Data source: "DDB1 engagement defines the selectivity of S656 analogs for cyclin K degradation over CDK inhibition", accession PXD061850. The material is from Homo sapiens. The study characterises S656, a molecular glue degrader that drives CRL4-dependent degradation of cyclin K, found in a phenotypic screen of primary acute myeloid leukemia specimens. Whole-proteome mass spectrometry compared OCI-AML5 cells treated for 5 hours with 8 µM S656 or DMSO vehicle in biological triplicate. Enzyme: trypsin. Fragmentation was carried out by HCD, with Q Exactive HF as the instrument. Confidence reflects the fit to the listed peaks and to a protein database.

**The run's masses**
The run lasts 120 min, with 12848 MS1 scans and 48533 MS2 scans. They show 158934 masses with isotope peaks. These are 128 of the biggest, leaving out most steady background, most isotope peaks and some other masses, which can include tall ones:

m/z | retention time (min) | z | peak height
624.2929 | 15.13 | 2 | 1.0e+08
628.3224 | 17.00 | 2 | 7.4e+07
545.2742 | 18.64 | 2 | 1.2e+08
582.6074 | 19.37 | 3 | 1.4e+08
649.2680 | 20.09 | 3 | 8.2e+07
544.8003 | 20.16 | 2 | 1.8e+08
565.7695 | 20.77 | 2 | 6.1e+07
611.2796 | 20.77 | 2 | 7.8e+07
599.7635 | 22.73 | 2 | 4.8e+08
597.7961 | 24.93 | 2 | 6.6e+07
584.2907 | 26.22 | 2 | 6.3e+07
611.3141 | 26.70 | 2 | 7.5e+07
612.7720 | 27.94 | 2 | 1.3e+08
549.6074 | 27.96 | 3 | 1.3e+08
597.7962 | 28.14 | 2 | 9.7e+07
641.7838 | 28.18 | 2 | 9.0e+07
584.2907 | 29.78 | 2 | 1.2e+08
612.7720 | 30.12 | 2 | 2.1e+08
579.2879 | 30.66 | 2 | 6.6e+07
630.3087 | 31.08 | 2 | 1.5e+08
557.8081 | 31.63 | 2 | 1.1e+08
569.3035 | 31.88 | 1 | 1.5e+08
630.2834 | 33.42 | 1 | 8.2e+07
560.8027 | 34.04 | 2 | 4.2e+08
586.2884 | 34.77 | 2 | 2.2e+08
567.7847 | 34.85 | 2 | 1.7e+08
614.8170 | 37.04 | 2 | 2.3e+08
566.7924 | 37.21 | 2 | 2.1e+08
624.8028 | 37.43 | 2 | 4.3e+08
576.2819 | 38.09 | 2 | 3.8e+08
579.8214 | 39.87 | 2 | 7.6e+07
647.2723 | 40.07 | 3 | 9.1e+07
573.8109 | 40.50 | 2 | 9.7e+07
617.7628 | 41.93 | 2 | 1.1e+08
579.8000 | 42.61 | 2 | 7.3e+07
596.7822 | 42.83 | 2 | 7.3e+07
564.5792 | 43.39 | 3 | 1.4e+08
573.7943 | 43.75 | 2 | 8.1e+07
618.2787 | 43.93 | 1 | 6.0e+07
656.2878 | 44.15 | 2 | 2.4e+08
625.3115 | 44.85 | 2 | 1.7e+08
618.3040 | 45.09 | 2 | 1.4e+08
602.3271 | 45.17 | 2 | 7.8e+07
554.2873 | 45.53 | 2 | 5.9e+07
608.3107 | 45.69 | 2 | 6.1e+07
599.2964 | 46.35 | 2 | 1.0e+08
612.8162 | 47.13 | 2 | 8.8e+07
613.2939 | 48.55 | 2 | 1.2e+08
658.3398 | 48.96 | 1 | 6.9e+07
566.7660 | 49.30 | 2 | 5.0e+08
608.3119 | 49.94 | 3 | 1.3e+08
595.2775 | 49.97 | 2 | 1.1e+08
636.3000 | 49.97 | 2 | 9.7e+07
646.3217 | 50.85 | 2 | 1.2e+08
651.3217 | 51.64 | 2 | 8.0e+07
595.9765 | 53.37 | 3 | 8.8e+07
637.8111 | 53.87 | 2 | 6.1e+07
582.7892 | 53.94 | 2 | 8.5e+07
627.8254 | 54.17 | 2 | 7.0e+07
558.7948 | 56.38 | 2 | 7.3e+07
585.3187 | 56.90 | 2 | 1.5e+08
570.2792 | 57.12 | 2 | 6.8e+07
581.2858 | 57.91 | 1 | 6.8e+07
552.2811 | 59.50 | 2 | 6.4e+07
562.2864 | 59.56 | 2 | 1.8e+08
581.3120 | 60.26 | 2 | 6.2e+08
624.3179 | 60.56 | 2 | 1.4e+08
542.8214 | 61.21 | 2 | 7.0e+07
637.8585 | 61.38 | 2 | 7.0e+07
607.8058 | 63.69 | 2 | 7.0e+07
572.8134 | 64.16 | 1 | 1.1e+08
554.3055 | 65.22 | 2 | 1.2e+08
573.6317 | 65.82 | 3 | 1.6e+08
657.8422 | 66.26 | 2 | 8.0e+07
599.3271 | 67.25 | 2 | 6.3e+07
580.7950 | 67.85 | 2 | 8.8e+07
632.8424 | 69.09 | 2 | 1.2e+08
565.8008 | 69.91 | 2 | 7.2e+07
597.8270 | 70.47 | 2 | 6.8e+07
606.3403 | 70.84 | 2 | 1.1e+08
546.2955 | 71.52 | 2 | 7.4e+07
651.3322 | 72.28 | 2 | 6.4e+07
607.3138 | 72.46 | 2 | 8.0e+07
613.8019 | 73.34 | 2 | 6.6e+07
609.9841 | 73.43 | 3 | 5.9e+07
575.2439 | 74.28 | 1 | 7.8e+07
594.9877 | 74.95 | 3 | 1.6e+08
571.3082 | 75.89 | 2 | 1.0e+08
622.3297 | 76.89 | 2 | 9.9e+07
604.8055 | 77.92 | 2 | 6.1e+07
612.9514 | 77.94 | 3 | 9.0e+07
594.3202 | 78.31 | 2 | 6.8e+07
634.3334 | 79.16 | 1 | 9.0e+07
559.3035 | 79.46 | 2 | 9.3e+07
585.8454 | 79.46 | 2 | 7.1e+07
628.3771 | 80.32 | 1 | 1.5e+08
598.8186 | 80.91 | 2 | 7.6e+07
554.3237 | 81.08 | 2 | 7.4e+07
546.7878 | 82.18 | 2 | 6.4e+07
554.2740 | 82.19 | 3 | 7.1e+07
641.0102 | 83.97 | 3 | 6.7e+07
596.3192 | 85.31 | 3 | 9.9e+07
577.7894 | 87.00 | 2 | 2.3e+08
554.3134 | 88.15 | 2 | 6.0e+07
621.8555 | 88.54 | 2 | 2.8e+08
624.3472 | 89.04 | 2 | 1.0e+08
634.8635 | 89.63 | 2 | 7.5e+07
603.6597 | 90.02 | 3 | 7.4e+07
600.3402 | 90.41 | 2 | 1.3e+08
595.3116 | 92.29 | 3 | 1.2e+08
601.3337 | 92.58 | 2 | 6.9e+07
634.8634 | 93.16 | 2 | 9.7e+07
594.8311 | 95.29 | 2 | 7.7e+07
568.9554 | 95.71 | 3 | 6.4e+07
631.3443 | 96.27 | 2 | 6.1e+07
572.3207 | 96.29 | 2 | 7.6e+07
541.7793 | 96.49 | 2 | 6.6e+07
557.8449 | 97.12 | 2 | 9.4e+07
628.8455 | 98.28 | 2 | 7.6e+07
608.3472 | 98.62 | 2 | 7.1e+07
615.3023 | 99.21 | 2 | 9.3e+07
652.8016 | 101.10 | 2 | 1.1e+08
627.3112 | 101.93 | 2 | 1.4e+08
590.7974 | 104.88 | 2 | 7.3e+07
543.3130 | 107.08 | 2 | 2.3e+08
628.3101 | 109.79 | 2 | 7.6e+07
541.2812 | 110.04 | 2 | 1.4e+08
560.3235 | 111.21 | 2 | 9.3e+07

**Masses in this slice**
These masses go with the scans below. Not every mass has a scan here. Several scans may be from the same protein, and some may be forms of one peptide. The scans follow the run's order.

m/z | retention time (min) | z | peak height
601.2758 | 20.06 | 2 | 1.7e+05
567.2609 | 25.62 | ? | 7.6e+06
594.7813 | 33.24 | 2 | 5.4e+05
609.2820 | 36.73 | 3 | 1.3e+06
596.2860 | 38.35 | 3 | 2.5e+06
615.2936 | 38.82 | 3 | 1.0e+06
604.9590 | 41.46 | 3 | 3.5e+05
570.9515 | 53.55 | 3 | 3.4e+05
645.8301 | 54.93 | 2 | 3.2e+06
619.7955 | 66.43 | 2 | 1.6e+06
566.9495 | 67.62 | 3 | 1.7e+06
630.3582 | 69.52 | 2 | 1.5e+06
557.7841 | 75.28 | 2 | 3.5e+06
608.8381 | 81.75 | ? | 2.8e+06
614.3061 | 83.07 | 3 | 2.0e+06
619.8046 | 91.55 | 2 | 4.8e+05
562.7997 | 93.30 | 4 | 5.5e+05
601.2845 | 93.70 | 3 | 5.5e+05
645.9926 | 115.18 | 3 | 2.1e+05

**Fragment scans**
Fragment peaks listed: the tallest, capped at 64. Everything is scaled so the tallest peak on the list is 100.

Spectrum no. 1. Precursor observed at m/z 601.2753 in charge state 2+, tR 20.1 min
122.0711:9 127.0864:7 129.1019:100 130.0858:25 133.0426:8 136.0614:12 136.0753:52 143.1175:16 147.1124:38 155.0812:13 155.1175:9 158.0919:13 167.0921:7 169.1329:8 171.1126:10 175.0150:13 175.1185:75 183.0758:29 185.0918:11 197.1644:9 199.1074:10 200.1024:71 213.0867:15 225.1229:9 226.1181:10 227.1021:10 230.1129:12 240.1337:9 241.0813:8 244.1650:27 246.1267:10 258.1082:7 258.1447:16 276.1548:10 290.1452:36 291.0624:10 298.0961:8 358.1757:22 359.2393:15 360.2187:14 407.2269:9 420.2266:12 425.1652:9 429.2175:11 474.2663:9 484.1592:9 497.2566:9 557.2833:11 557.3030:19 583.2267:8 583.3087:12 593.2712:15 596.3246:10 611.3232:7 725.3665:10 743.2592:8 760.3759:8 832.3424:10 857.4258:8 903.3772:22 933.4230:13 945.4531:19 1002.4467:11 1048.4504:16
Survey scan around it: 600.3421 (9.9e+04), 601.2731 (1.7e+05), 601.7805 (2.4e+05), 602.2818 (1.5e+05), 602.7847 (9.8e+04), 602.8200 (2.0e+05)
Labelled peaks:
147.1124	y1 +K
420.2266	y3 +C(cam)L
557.2833	y4 +H
832.3424	y6 +C(cam)D
903.3772	y7 +A
1002.4467	y8 +V
200.1024	b2 +AQ
129.1019	y1-H2O
130.0858	y1-NH3
183.0758	b2-NH3
484.1592	int AC(cam)DH
133.0426	immonium C(cam)
Proposed peptide: AQVAC(cam)DHC(cam)LK
P(correct): 99%
Source protein: E3 ubiquitin/ISG15 ligase TRIM25 (TRIM25, Q14258)

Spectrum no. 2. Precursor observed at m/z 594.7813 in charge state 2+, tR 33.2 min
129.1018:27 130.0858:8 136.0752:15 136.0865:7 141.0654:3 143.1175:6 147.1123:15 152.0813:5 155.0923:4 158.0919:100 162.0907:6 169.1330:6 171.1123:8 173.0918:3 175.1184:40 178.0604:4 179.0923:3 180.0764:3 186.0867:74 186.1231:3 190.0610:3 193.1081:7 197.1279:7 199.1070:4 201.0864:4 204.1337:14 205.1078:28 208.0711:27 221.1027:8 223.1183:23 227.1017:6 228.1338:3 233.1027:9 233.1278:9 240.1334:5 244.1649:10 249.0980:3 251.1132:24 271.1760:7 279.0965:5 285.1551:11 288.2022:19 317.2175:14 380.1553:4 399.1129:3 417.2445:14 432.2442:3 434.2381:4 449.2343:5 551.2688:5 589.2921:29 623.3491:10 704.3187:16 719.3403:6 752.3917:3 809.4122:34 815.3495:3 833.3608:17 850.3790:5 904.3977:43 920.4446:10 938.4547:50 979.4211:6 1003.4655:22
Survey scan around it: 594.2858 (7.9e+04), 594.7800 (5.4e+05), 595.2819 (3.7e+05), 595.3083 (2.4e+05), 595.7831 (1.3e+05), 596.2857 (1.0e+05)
Labelled peaks:
175.1184	y1 +R
288.2022	y2 +L
417.2445	y3 +E
589.2921	y5 +GD
704.3187	y6 +D
833.3608	y7 +E
904.3977	y8 +A
1003.4655	y9 +V
186.0867	b2 +(cam)-GA
285.1551	b3 +V
271.1760	y2-NH3
815.3495	y7-H2O
158.0919	a2
143.1175	int AV-CO
171.1123	int AV
173.0918	int AE-CO
201.0864	int AE
Proposed peptide: (cam)-GAVAEDGDELR
P(correct): 70%
Source protein: DNA repair nuclease/redox regulator APEX1 (APEX1, P27695), if the peptide is right

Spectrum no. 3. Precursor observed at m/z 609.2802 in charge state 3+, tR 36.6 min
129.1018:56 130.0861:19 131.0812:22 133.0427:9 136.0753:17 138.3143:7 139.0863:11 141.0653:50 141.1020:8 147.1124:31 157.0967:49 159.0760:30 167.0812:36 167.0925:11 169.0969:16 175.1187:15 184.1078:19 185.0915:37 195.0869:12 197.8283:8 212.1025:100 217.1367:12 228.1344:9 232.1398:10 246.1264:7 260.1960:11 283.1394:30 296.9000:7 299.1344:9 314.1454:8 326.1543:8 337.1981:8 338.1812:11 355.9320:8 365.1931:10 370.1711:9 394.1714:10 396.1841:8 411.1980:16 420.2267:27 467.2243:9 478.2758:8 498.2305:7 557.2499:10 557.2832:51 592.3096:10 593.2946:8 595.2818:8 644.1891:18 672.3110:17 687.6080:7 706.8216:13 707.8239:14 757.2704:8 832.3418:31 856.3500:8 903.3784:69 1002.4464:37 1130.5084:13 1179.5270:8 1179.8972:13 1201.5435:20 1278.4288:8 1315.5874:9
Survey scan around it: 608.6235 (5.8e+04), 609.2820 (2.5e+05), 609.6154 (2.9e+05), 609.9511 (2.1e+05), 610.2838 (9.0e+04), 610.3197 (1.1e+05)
Against scan 1, the neutral mass is about 624.28 Da heavier. The peaks in common include scan 1's y1, y3, y4, y6, y7 and y8.
Labelled peaks:
147.1124	y1 +K
260.1960	y2 +L
420.2267	y3 +C(cam)
557.2832	y4 +H
672.3110	y5 +D
832.3418	y6 +C(cam)
903.3784	y7 +A
1002.4464	y8 +V
1130.5084	y9 +Q
1201.5435	y10 +A
1315.5874	y11 +N
706.8216	y12^2 +P
159.0760	b2 +AS
129.1018	y1-H2O
130.0861	y1-NH3
141.0653	b2-H2O
212.1025	b3-H2O
396.1841	b5-H2O
131.0812	a2
141.1020	int AP-CO
157.0967	int PS-CO
167.0812	int PS-H2O
169.0969	int AP
185.0915	int PS
228.1344	int QV
283.1394	int PNA
299.1344	int SPN
314.1454	int NAQ
370.1711	int SPNA
411.1980	int PNAQ
467.2243	int PSPNA
595.2818	int PSPNAQ
133.0427	immonium C(cam)
Proposed peptide: ASAPSPNAQVAC(cam)DHC(cam)LK
P(correct): 99%
Source protein: E3 ubiquitin/ISG15 ligase TRIM25 (TRIM25, Q14258)

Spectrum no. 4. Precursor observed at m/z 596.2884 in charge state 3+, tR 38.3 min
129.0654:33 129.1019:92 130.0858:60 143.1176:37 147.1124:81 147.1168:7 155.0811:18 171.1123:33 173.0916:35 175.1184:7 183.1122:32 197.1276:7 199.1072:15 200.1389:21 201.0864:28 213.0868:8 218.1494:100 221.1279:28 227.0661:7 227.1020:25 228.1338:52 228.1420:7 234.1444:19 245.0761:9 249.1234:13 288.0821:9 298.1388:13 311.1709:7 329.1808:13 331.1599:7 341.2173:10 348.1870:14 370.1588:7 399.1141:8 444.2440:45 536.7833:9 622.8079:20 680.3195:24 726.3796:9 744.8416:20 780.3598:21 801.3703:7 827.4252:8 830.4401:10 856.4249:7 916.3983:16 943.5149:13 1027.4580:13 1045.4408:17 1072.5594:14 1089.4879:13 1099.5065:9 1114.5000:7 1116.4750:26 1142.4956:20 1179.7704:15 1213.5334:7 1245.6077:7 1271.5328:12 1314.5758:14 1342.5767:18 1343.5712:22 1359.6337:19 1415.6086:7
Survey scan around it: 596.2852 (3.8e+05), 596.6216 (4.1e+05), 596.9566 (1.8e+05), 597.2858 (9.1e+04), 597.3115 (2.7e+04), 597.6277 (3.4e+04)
Labelled peaks:
147.1124	y1 +K
218.1494	y2 +A
444.2440	y4 +PE
830.4401	y7 +RTE
943.5149	y8 +L
1072.5594	y9 +E
536.7833	y9^2
622.8079	y11^2 +GD
1359.6337	y12 +D
680.3195	y12^2
744.8416	y13^2 +E
780.3598	y14^2 +A
129.0654	b2 +GA
228.1338	b3 +V
129.1019	y1-H2O
130.0858	y1-NH3
329.1808	y3-H2O
200.1389	a3
143.1176	int AV-CO
171.1123	int AV
173.0916	int AE-CO
199.1072	int EP-CO
201.0864	int AE
227.0661	int ED-H2O
227.1020	int EP
245.0761	int ED
288.0821	int DGD
298.1388	int PEA
Proposed peptide: GAVAEDGDELRTEPEAK
P(correct): 99%
Source protein: DNA repair nuclease/redox regulator APEX1 (APEX1, P27695)

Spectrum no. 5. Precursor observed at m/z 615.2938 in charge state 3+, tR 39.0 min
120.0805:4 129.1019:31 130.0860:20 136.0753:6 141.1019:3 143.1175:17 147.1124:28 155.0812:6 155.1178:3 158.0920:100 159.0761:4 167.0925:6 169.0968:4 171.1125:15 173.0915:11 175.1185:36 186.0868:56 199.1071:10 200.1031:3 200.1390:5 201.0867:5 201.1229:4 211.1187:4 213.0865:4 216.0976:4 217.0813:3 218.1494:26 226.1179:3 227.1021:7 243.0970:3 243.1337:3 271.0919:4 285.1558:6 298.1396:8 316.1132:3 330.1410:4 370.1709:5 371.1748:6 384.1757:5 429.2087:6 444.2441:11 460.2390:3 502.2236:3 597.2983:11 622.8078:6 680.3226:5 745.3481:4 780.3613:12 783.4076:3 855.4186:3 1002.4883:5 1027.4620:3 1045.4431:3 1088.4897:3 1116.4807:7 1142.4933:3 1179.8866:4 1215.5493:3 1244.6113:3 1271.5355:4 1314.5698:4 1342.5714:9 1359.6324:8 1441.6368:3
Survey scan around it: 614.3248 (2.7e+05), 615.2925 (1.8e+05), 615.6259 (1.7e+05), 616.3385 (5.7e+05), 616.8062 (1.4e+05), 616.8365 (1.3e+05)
Labelled peaks:
147.1124	y1 +K
218.1494	y2 +A
444.2441	y4 +PE
1244.6113	y11
622.8078	y11^2
1359.6324	y12 +D
680.3226	y12^2
780.3613	y14^2 +AE
186.0868	b2 +(cam)-GA
285.1558	b3 +V
129.1019	y1-H2O
130.0860	y1-NH3
200.1390	y2-H2O
201.1229	y2-NH3
158.0920	a2
143.1175	int AV-CO
171.1125	int AV
173.0915	int AE-CO
199.1071	int EP-CO
201.0867	int AE
227.1021	int EP
243.1337	int EL
298.1396	int PEA
316.1132	int AED
Proposed peptide: (cam)-GAVAEDGDELRTEPEAK
P(correct): 40%
Source protein: DNA repair nuclease/redox regulator APEX1 (APEX1, P27695), if the peptide is right

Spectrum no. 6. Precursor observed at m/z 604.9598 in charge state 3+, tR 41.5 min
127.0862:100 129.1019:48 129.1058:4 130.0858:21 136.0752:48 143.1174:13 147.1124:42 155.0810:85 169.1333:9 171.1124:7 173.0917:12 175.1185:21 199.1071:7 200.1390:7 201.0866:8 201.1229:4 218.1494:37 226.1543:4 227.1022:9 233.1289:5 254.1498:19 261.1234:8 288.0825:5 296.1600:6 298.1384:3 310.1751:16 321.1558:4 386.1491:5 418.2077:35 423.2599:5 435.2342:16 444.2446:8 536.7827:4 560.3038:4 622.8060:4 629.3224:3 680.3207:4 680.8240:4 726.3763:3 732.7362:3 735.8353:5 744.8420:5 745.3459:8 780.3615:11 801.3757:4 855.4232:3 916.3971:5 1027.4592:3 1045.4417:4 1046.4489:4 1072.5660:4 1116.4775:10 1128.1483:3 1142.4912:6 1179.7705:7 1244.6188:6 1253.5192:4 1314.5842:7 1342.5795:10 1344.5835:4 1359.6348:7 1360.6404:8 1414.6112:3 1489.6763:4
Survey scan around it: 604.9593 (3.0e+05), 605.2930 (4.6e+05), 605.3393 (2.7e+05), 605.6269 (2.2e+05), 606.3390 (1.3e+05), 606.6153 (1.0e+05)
Relative to scan 4, this peptide measures about 26.01 Da heavier. Recurring here: scan 4's y4, y9, y9^2, y11^2, y12, y12^2, y13^2 and y14^2. Shifted by that mass: that scan's b2 to 155.0810, b3 to 254.1498.
Labelled peaks:
147.1124	y1 +K
218.1494	y2 +A
444.2446	y4 +PE
1072.5660	y9
536.7827	y9^2
1244.6188	y11 +GD
622.8060	y11^2
1359.6348	y12 +D
680.3207	y12^2
744.8420	y13^2 +E
780.3615	y14^2 +A
155.0810	b2 +(+26)-GA
254.1498	b3 +V
129.1019	y1-H2O
130.0858	y1-NH3
200.1390	y2-H2O
201.1229	y2-NH3
735.8353	y13-H2O^2
127.0862	a2
226.1543	a3
143.1174	int AV-CO
171.1124	int AV
173.0917	int AE-CO
199.1071	int EP-CO
201.0866	int AE
227.1022	int EP
288.0825	int DGD
298.1384	int PEA
680.8240	y12^2 13C
745.3459	y13^2 13C
1360.6404	y12 13C
Proposed peptide: (+26)-GAVAEDGDELRTEPEAK
P(correct): 85%
Source protein: DNA repair nuclease/redox regulator APEX1 (APEX1, P27695)

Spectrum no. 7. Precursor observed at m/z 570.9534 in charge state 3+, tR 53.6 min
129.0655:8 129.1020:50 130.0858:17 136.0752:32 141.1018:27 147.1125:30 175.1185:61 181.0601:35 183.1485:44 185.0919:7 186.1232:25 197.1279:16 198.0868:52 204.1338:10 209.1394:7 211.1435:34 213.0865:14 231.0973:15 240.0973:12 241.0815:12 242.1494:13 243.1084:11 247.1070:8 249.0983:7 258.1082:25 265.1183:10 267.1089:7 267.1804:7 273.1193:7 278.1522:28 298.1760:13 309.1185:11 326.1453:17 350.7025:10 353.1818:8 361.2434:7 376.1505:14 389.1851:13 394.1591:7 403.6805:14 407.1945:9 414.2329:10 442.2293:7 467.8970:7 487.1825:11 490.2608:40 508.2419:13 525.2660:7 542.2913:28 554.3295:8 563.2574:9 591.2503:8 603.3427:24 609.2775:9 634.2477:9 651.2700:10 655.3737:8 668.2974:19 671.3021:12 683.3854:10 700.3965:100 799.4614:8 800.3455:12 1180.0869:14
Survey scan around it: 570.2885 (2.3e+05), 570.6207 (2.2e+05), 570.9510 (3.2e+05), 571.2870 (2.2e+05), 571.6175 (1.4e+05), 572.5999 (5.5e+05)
Labelled peaks:
147.1125	y1 +K
278.1522	y2 +M
407.1945	y3 +E
508.2419	y4 +T
671.3021	y5 +Y
800.3455	y6 +E
186.1232	b1 +(cam)-K
414.2329	b3 +VE
542.2913	b4 +Q
655.3737	b5 +L
129.1020	y1-H2O
130.0858	y1-NH3
389.1851	y3-H2O
267.1804	b2-H2O
525.2660	b4-NH3
376.1505	int EYT-H2O
394.1591	int EYT
136.0752	immonium Y
Proposed peptide: (cam)-KVEQLQQEYTEMK
P(correct): 85%
Source protein: E3 ubiquitin/ISG15 ligase TRIM25 (TRIM25, Q14258)

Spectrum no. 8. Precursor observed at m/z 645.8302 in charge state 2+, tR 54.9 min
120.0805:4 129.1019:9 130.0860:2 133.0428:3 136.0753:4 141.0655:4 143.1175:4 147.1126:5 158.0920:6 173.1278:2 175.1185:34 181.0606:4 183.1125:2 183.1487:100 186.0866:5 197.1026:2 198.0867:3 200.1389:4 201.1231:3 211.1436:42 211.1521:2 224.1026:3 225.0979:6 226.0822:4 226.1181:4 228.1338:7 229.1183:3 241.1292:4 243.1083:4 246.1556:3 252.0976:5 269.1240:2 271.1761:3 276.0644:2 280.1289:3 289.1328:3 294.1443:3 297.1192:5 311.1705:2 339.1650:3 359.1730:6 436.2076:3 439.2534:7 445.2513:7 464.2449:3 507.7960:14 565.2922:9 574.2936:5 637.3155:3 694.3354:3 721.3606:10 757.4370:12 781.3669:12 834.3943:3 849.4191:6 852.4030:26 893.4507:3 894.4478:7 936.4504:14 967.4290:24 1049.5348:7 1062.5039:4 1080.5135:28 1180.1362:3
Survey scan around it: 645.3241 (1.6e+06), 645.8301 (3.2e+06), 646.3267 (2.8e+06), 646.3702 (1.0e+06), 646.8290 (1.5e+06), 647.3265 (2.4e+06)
Labelled peaks:
175.1185	y1 +R
464.2449	y4 +TST
565.2922	y5 +T
694.3354	y6 +E
781.3669	y7 +S
852.4030	y8 +A
967.4290	y9 +D
1080.5135	y10 +L
211.1436	b2 +(+26)-AL
439.2534	b4 +LD
158.0920	y1-NH3
834.3943	y8-H2O
1062.5039	y10-H2O
183.1487	a2
637.3155	p-NH3^2
201.1231	int LD-CO
229.1183	int LD
Proposed peptide: (+26)-ALLDASETTSTR
P(correct): 80%
Source protein: E3 ubiquitin/ISG15 ligase TRIM25 (TRIM25, Q14258), if the peptide is right

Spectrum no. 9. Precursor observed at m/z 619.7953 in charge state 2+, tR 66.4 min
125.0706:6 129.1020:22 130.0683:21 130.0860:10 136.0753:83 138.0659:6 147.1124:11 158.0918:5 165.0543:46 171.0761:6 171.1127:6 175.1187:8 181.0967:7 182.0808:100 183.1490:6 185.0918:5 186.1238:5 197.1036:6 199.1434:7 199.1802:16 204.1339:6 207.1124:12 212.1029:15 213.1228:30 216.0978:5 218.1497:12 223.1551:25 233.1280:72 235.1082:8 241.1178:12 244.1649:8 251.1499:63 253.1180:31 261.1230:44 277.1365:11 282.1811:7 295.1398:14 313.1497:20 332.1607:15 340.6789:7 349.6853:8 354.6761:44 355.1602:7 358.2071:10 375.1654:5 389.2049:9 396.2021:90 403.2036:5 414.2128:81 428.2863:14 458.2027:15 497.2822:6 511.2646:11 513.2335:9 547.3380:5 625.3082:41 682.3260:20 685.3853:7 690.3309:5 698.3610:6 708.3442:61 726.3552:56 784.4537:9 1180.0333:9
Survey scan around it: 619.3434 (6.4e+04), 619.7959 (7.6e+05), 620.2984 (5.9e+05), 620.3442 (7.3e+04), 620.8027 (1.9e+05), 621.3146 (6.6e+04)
Labelled peaks:
182.0808	y1 +Y
253.1180	y2 +A
513.2335	y4 +PY
251.1499	b2 +HL
414.2128	b3 +Y
511.2646	b4 +P
625.3082	b5 +N
726.3552	b6 +T
235.1082	y2-H2O
396.2021	b3-H2O
708.3442	b6-H2O
354.6761	b6-H2O^2
403.2036	b7-H2O^2
223.1551	a2
698.3610	a6
212.1029	int PN
216.0978	int NT
233.1280	int YP-CO
261.1230	int YP
295.1398	int PNT-H2O
313.1497	int PNT
332.1607	int PYA
375.1654	int YPN
136.0753	immonium Y
Proposed peptide: HLYPNTPYAY
P(correct): 99%
Source protein: DNA repair nuclease/redox regulator APEX1 (APEX1, P27695)

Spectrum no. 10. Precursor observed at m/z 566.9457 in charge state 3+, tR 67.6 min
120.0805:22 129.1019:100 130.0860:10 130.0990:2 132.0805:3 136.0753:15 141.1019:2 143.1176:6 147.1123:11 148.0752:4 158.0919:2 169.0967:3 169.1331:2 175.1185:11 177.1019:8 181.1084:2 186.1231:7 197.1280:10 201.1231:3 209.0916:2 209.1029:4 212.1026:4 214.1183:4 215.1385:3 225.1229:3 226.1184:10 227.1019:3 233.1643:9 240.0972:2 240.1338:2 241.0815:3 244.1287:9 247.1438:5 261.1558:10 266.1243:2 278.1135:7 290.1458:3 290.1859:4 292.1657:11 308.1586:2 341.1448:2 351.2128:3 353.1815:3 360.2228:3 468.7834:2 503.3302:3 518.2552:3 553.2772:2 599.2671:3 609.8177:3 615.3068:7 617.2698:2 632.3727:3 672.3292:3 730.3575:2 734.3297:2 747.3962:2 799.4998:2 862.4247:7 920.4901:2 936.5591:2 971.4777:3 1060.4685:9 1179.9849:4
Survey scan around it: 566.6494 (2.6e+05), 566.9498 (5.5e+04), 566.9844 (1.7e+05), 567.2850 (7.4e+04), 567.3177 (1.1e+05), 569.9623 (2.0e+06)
Labelled peaks:
175.1185	y1 +R
290.1458	y2 +D
518.2552	y4 +VE
615.3068	y5 +P
308.1586	y5^2
1060.4685	y9
599.2671	y10^2 +H
261.1558	b2 +FI
158.0919	y1-NH3
233.1643	a2
266.1243	int GAH
120.0805	immonium F
Proposed peptide: FIIGAHGC(cam)EVPVEDR
P(correct): 99%
Source protein: UDP-GalNAc:beta-1,3-N-acetylgalactosaminyltransferase 2 (B3GALNT2, Q8NCR0)

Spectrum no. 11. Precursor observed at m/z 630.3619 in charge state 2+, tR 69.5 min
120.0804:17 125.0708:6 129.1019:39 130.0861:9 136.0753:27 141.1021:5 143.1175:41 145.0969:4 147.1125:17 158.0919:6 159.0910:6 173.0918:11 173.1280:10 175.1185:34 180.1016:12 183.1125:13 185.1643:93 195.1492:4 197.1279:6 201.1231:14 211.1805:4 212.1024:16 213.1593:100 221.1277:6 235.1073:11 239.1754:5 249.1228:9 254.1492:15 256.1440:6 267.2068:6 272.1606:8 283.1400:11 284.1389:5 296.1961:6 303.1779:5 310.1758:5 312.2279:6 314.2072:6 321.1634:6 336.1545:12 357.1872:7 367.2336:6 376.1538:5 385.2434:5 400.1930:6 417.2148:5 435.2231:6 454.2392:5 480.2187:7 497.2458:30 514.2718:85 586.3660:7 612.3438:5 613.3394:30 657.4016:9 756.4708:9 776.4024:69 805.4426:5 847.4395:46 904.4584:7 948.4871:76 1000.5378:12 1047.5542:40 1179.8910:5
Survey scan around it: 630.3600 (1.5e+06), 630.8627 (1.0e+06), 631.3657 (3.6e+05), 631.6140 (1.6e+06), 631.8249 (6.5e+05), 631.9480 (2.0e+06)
Labelled peaks:
175.1185	y1 +R
303.1779	y3 +AG
417.2148	y4 +N
514.2718	y5 +P
613.3394	y6 +V
776.4024	y7 +Y
847.4395	y8 +A
948.4871	y9 +T
1047.5542	y10 +V
213.1593	b2 +VL
312.2279	b3 +V
158.0919	y1-NH3
400.1930	y4-NH3
497.2458	y5-NH3
195.1492	b2-H2O
185.1643	a2
145.0969	int TA-CO
173.0918	int TA
173.1280	int VT-CO
183.1125	int VT-H2O
197.1279	int VP
201.1231	int VT
212.1024	int PN
235.1073	int AY
254.1492	int VTA-H2O
272.1606	int VTA
283.1400	int PNA
296.1961	int LVT-H2O
314.2072	int LVT
336.1545	int TAY
385.2434	int LVTA
435.2231	int VTAY
136.0753	immonium Y
Proposed peptide: VLVTAYVPNAGR
P(correct): 99%
Source protein: DNA repair nuclease/redox regulator APEX1 (APEX1, P27695)

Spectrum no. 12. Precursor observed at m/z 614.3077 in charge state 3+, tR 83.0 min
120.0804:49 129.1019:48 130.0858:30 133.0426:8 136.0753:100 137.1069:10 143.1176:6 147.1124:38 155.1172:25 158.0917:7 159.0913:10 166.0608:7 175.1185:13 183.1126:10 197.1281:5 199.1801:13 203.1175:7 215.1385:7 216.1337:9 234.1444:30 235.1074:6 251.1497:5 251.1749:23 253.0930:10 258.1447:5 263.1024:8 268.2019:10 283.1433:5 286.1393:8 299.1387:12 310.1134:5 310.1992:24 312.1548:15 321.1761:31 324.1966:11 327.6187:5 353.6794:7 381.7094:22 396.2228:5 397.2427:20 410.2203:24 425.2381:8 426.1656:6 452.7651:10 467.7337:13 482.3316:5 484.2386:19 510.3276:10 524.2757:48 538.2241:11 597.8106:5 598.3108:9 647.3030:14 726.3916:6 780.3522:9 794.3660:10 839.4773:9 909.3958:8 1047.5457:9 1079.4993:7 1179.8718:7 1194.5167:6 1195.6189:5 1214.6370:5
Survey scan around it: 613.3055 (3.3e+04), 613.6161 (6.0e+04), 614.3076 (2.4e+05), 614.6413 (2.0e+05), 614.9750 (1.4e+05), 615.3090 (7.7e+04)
Labelled peaks:
147.1124	y1 +K
234.1444	y2 +S
321.1761	y3 +S
484.2386	y4 +Y
647.3030	y5 +Y
794.3660	y6 +F
909.3958	y7 +D
1079.4993	y9 +GL
268.2019	b2 +(+26)-IK
397.2427	b3 +E
510.3276	b4 +I
324.1966	b5^2 +H
381.7094	b6^2 +D
410.2203	b7^2 +G
1047.5457	b9 +LD
524.2757	b9^2
597.8106	b10^2 +F
129.1019	y1-H2O
130.0858	y1-NH3
216.1337	y2-H2O
251.1749	b2-NH3
482.3316	a4
235.1074	int DF-CO
251.1497	int IH
253.0930	int HD
258.1447	int KE
263.1024	int DF
286.1393	int DGL
310.1134	int HDG
426.1656	int DFY
120.0804	immonium F
136.0753	immonium Y
Proposed peptide: (+26)-IKEIHDGLDFYYSSK
P(correct): 90%
Source protein: 60S ribosomal export protein NMD3 (NMD3, Q96D46)

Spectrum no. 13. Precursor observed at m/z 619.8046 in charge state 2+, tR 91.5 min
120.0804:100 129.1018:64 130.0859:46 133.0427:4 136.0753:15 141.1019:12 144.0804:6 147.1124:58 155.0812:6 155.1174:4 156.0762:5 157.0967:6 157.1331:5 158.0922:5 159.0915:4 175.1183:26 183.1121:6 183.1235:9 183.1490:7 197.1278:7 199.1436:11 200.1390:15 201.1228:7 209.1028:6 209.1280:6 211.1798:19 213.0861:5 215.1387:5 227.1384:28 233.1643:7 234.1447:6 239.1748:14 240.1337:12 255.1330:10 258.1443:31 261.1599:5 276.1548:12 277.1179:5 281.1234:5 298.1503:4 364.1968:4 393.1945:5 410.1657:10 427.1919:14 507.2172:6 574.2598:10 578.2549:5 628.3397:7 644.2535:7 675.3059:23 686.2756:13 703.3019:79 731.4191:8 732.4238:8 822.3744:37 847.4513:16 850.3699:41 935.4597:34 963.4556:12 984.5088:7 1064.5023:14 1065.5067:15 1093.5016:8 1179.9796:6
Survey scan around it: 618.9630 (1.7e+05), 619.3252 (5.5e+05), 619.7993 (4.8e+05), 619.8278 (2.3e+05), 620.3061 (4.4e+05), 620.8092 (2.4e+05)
Labelled peaks:
147.1124	y1 +K
276.1548	y2 +E
183.1235	b1 +(+26)-R
298.1503	b2 +D
427.1919	b3 +E
574.2598	b4 +F
703.3019	b5 +E
850.3699	b6 +F
963.4556	b7 +L
129.1018	y1-H2O
130.0859	y1-NH3
258.1443	y2-H2O
281.1234	b2-NH3
410.1657	b3-NH3
686.2756	b5-NH3
675.3059	a5
822.3744	a6
935.4597	a7
233.1643	int FL-CO
261.1599	int FL
277.1179	int EF
120.0804	immonium F
Proposed peptide: (+26)-RDEFEFLEK
P(correct): 85%
Source protein: E3 ubiquitin/ISG15 ligase TRIM25 (TRIM25, Q14258)

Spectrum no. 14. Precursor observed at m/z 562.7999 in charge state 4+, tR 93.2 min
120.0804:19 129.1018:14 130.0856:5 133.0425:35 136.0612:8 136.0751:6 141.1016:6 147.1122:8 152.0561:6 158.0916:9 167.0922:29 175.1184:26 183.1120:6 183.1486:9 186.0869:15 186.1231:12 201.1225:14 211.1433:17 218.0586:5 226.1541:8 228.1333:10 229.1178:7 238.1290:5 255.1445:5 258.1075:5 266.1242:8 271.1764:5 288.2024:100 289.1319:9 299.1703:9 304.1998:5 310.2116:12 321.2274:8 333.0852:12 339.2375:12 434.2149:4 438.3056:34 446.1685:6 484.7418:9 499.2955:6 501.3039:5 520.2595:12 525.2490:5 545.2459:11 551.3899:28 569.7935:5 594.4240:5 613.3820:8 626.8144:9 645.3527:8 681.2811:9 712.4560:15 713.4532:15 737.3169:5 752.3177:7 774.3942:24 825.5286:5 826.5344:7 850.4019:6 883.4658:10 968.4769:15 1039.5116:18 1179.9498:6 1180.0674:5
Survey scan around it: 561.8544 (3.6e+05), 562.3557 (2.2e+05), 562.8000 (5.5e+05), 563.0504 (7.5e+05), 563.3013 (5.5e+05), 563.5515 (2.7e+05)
Labelled peaks:
175.1184	y1 +R
288.2024	y2 +L
645.3527	y5 +EID
774.3942	y6 +E
968.4769	y7 +H(cam)
484.7418	y7^2
1039.5116	y8 +A
520.2595	y8^2
569.7935	y9^2 +V
626.8144	y10^2 +N
226.1541	b2 +KP
339.2375	b3 +L
438.3056	b4 +V
551.3899	b5 +L
883.4658	b8 +C(cam)GD
158.0916	y1-NH3
271.1764	y2-NH3
321.2274	b3-H2O
211.1433	b4-NH3^2
201.1225	int DL-CO
218.0586	int C(cam)G
228.1333	int LN
229.1178	int DL
238.1290	int AH(cam)-CO
266.1242	int AH(cam)
310.2116	int PLV
333.0852	int C(cam)GD
446.1685	int LC(cam)GD
133.0425	immonium C(cam)
Proposed peptide: KPLVLC(cam)GDLNVAH(cam)EEIDLR
P(correct): 90%
Source protein: DNA repair nuclease/redox regulator APEX1 (APEX1, P27695)

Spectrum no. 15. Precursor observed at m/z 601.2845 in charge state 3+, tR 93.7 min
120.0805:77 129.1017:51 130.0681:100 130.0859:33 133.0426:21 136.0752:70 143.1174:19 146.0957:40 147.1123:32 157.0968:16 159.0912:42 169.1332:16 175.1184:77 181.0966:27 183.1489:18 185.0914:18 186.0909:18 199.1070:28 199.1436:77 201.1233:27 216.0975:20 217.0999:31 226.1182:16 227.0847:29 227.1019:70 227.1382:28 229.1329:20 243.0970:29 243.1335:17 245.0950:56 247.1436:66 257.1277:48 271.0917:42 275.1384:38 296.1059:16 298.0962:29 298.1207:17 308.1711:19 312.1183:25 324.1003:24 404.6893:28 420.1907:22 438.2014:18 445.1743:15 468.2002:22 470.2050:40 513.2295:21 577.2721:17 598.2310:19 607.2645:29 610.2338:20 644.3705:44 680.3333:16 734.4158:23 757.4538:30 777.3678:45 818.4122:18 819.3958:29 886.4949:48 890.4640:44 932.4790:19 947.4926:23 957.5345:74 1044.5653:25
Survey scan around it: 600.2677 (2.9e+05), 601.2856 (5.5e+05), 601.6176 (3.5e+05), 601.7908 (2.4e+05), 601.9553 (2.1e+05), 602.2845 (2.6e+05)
Labelled peaks:
147.1123	y1 +K
470.2050	y3 +C(cam)Y
607.2645	y4 +H
777.3678	y6 +GL
275.1384	b2 +(+26)-FT
438.2014	b3 +Y
598.2310	b4 +C(cam)
129.1017	y1-H2O
130.0859	y1-NH3
257.1277	b2-H2O
420.1907	b3-H2O
146.0957	a1
247.1436	a2
308.1711	int GLH
468.2002	int GLHC(cam)
120.0805	immonium F
133.0426	immonium C(cam)
136.0752	immonium Y
Proposed peptide: (+26)-FTYC(cam)SQVLGLHC(cam)YK
P(correct): 90%
Source protein: E3 ubiquitin/ISG15 ligase TRIM25 (TRIM25, Q14258)

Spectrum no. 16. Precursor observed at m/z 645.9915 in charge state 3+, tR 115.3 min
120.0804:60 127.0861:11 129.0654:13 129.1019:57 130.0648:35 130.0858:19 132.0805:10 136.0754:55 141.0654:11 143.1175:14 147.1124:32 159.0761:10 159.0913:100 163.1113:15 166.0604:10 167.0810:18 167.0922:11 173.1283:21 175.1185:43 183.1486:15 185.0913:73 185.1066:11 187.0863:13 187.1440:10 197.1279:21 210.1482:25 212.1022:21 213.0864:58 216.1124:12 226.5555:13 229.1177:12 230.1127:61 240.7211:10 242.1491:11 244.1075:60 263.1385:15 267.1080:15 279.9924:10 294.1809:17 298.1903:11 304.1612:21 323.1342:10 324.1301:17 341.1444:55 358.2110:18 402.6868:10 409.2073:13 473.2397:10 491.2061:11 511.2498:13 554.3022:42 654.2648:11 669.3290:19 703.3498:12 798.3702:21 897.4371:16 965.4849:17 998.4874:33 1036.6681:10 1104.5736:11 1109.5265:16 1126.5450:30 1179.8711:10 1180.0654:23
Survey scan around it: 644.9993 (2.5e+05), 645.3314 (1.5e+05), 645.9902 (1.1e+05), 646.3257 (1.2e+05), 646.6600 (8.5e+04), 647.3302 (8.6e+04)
Labelled peaks:
175.1185	y1 +R
304.1612	y2 +E
554.3022	y4 +LH
669.3290	y5 +D
798.3702	y6 +E
897.4371	y7 +V
998.4874	y8 +T
1126.5450	y9 +Q
213.0864	b2 +(+26)-DA
341.1444	b3 +Q
511.2498	b5 +IG
1109.5265	y9-NH3
323.1342	b3-H2O
185.0913	a2
159.0913	immonium W
Proposed peptide: (+26)-DAQIGWIQTVEDLHER
P(correct): 85%
Source protein: Rab3 GTPase-activating protein non-catalytic subunit (RAB3GAP2, Q9H2M9)

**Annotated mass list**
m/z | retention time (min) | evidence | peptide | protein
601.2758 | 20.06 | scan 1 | AQVAC(cam)DHC(cam)LK | TRIM25
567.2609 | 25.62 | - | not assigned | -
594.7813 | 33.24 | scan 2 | (cam)-GAVAEDGDELR (uncertain) | APEX1, if the peptide is right
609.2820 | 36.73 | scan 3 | ASAPSPNAQVAC(cam)DHC(cam)LK | TRIM25
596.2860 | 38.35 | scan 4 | GAVAEDGDELRTEPEAK | APEX1
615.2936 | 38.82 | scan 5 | (cam)-GAVAEDGDELRTEPEAK (only a guess) | APEX1, if the peptide is right
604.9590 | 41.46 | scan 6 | (+26)-GAVAEDGDELRTEPEAK | APEX1
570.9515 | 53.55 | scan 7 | (cam)-KVEQLQQEYTEMK | TRIM25
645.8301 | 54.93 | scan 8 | (+26)-ALLDASETTSTR (uncertain) | TRIM25, if the peptide is right
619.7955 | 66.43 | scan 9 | HLYPNTPYAY | APEX1
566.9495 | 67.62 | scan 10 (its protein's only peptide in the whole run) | FIIGAHGC(cam)EVPVEDR | B3GALNT2 (rests on one peptide)
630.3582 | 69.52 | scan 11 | VLVTAYVPNAGR | APEX1
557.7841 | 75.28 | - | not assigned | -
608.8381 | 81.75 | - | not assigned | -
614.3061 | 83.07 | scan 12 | (+26)-IKEIHDGLDFYYSSK | NMD3
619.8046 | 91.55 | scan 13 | (+26)-RDEFEFLEK | TRIM25
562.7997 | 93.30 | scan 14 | KPLVLC(cam)GDLNVAH(cam)EEIDLR | APEX1
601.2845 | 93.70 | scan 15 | (+26)-FTYC(cam)SQVLGLHC(cam)YK | TRIM25
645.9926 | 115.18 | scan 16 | (+26)-DAQIGWIQTVEDLHER | RAB3GAP2

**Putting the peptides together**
- Scans 1, 3, 7, 13 and 15: 5 peptides of E3 ubiquitin/ISG15 ligase TRIM25 (TRIM25, Q14258). These scans cover residues 96-112, 237-249, 302-310 and 495-508 of its 630 residues. Scan 8 may belong here too.
- Scans 4, 6, 9, 11 and 14: 4 peptides of DNA repair nuclease/redox regulator APEX1 (APEX1, P27695). These scans cover residues 8-24, 166-177, 203-221 and 255-264 of its 318 residues. Scans 2 and 5 may belong here too.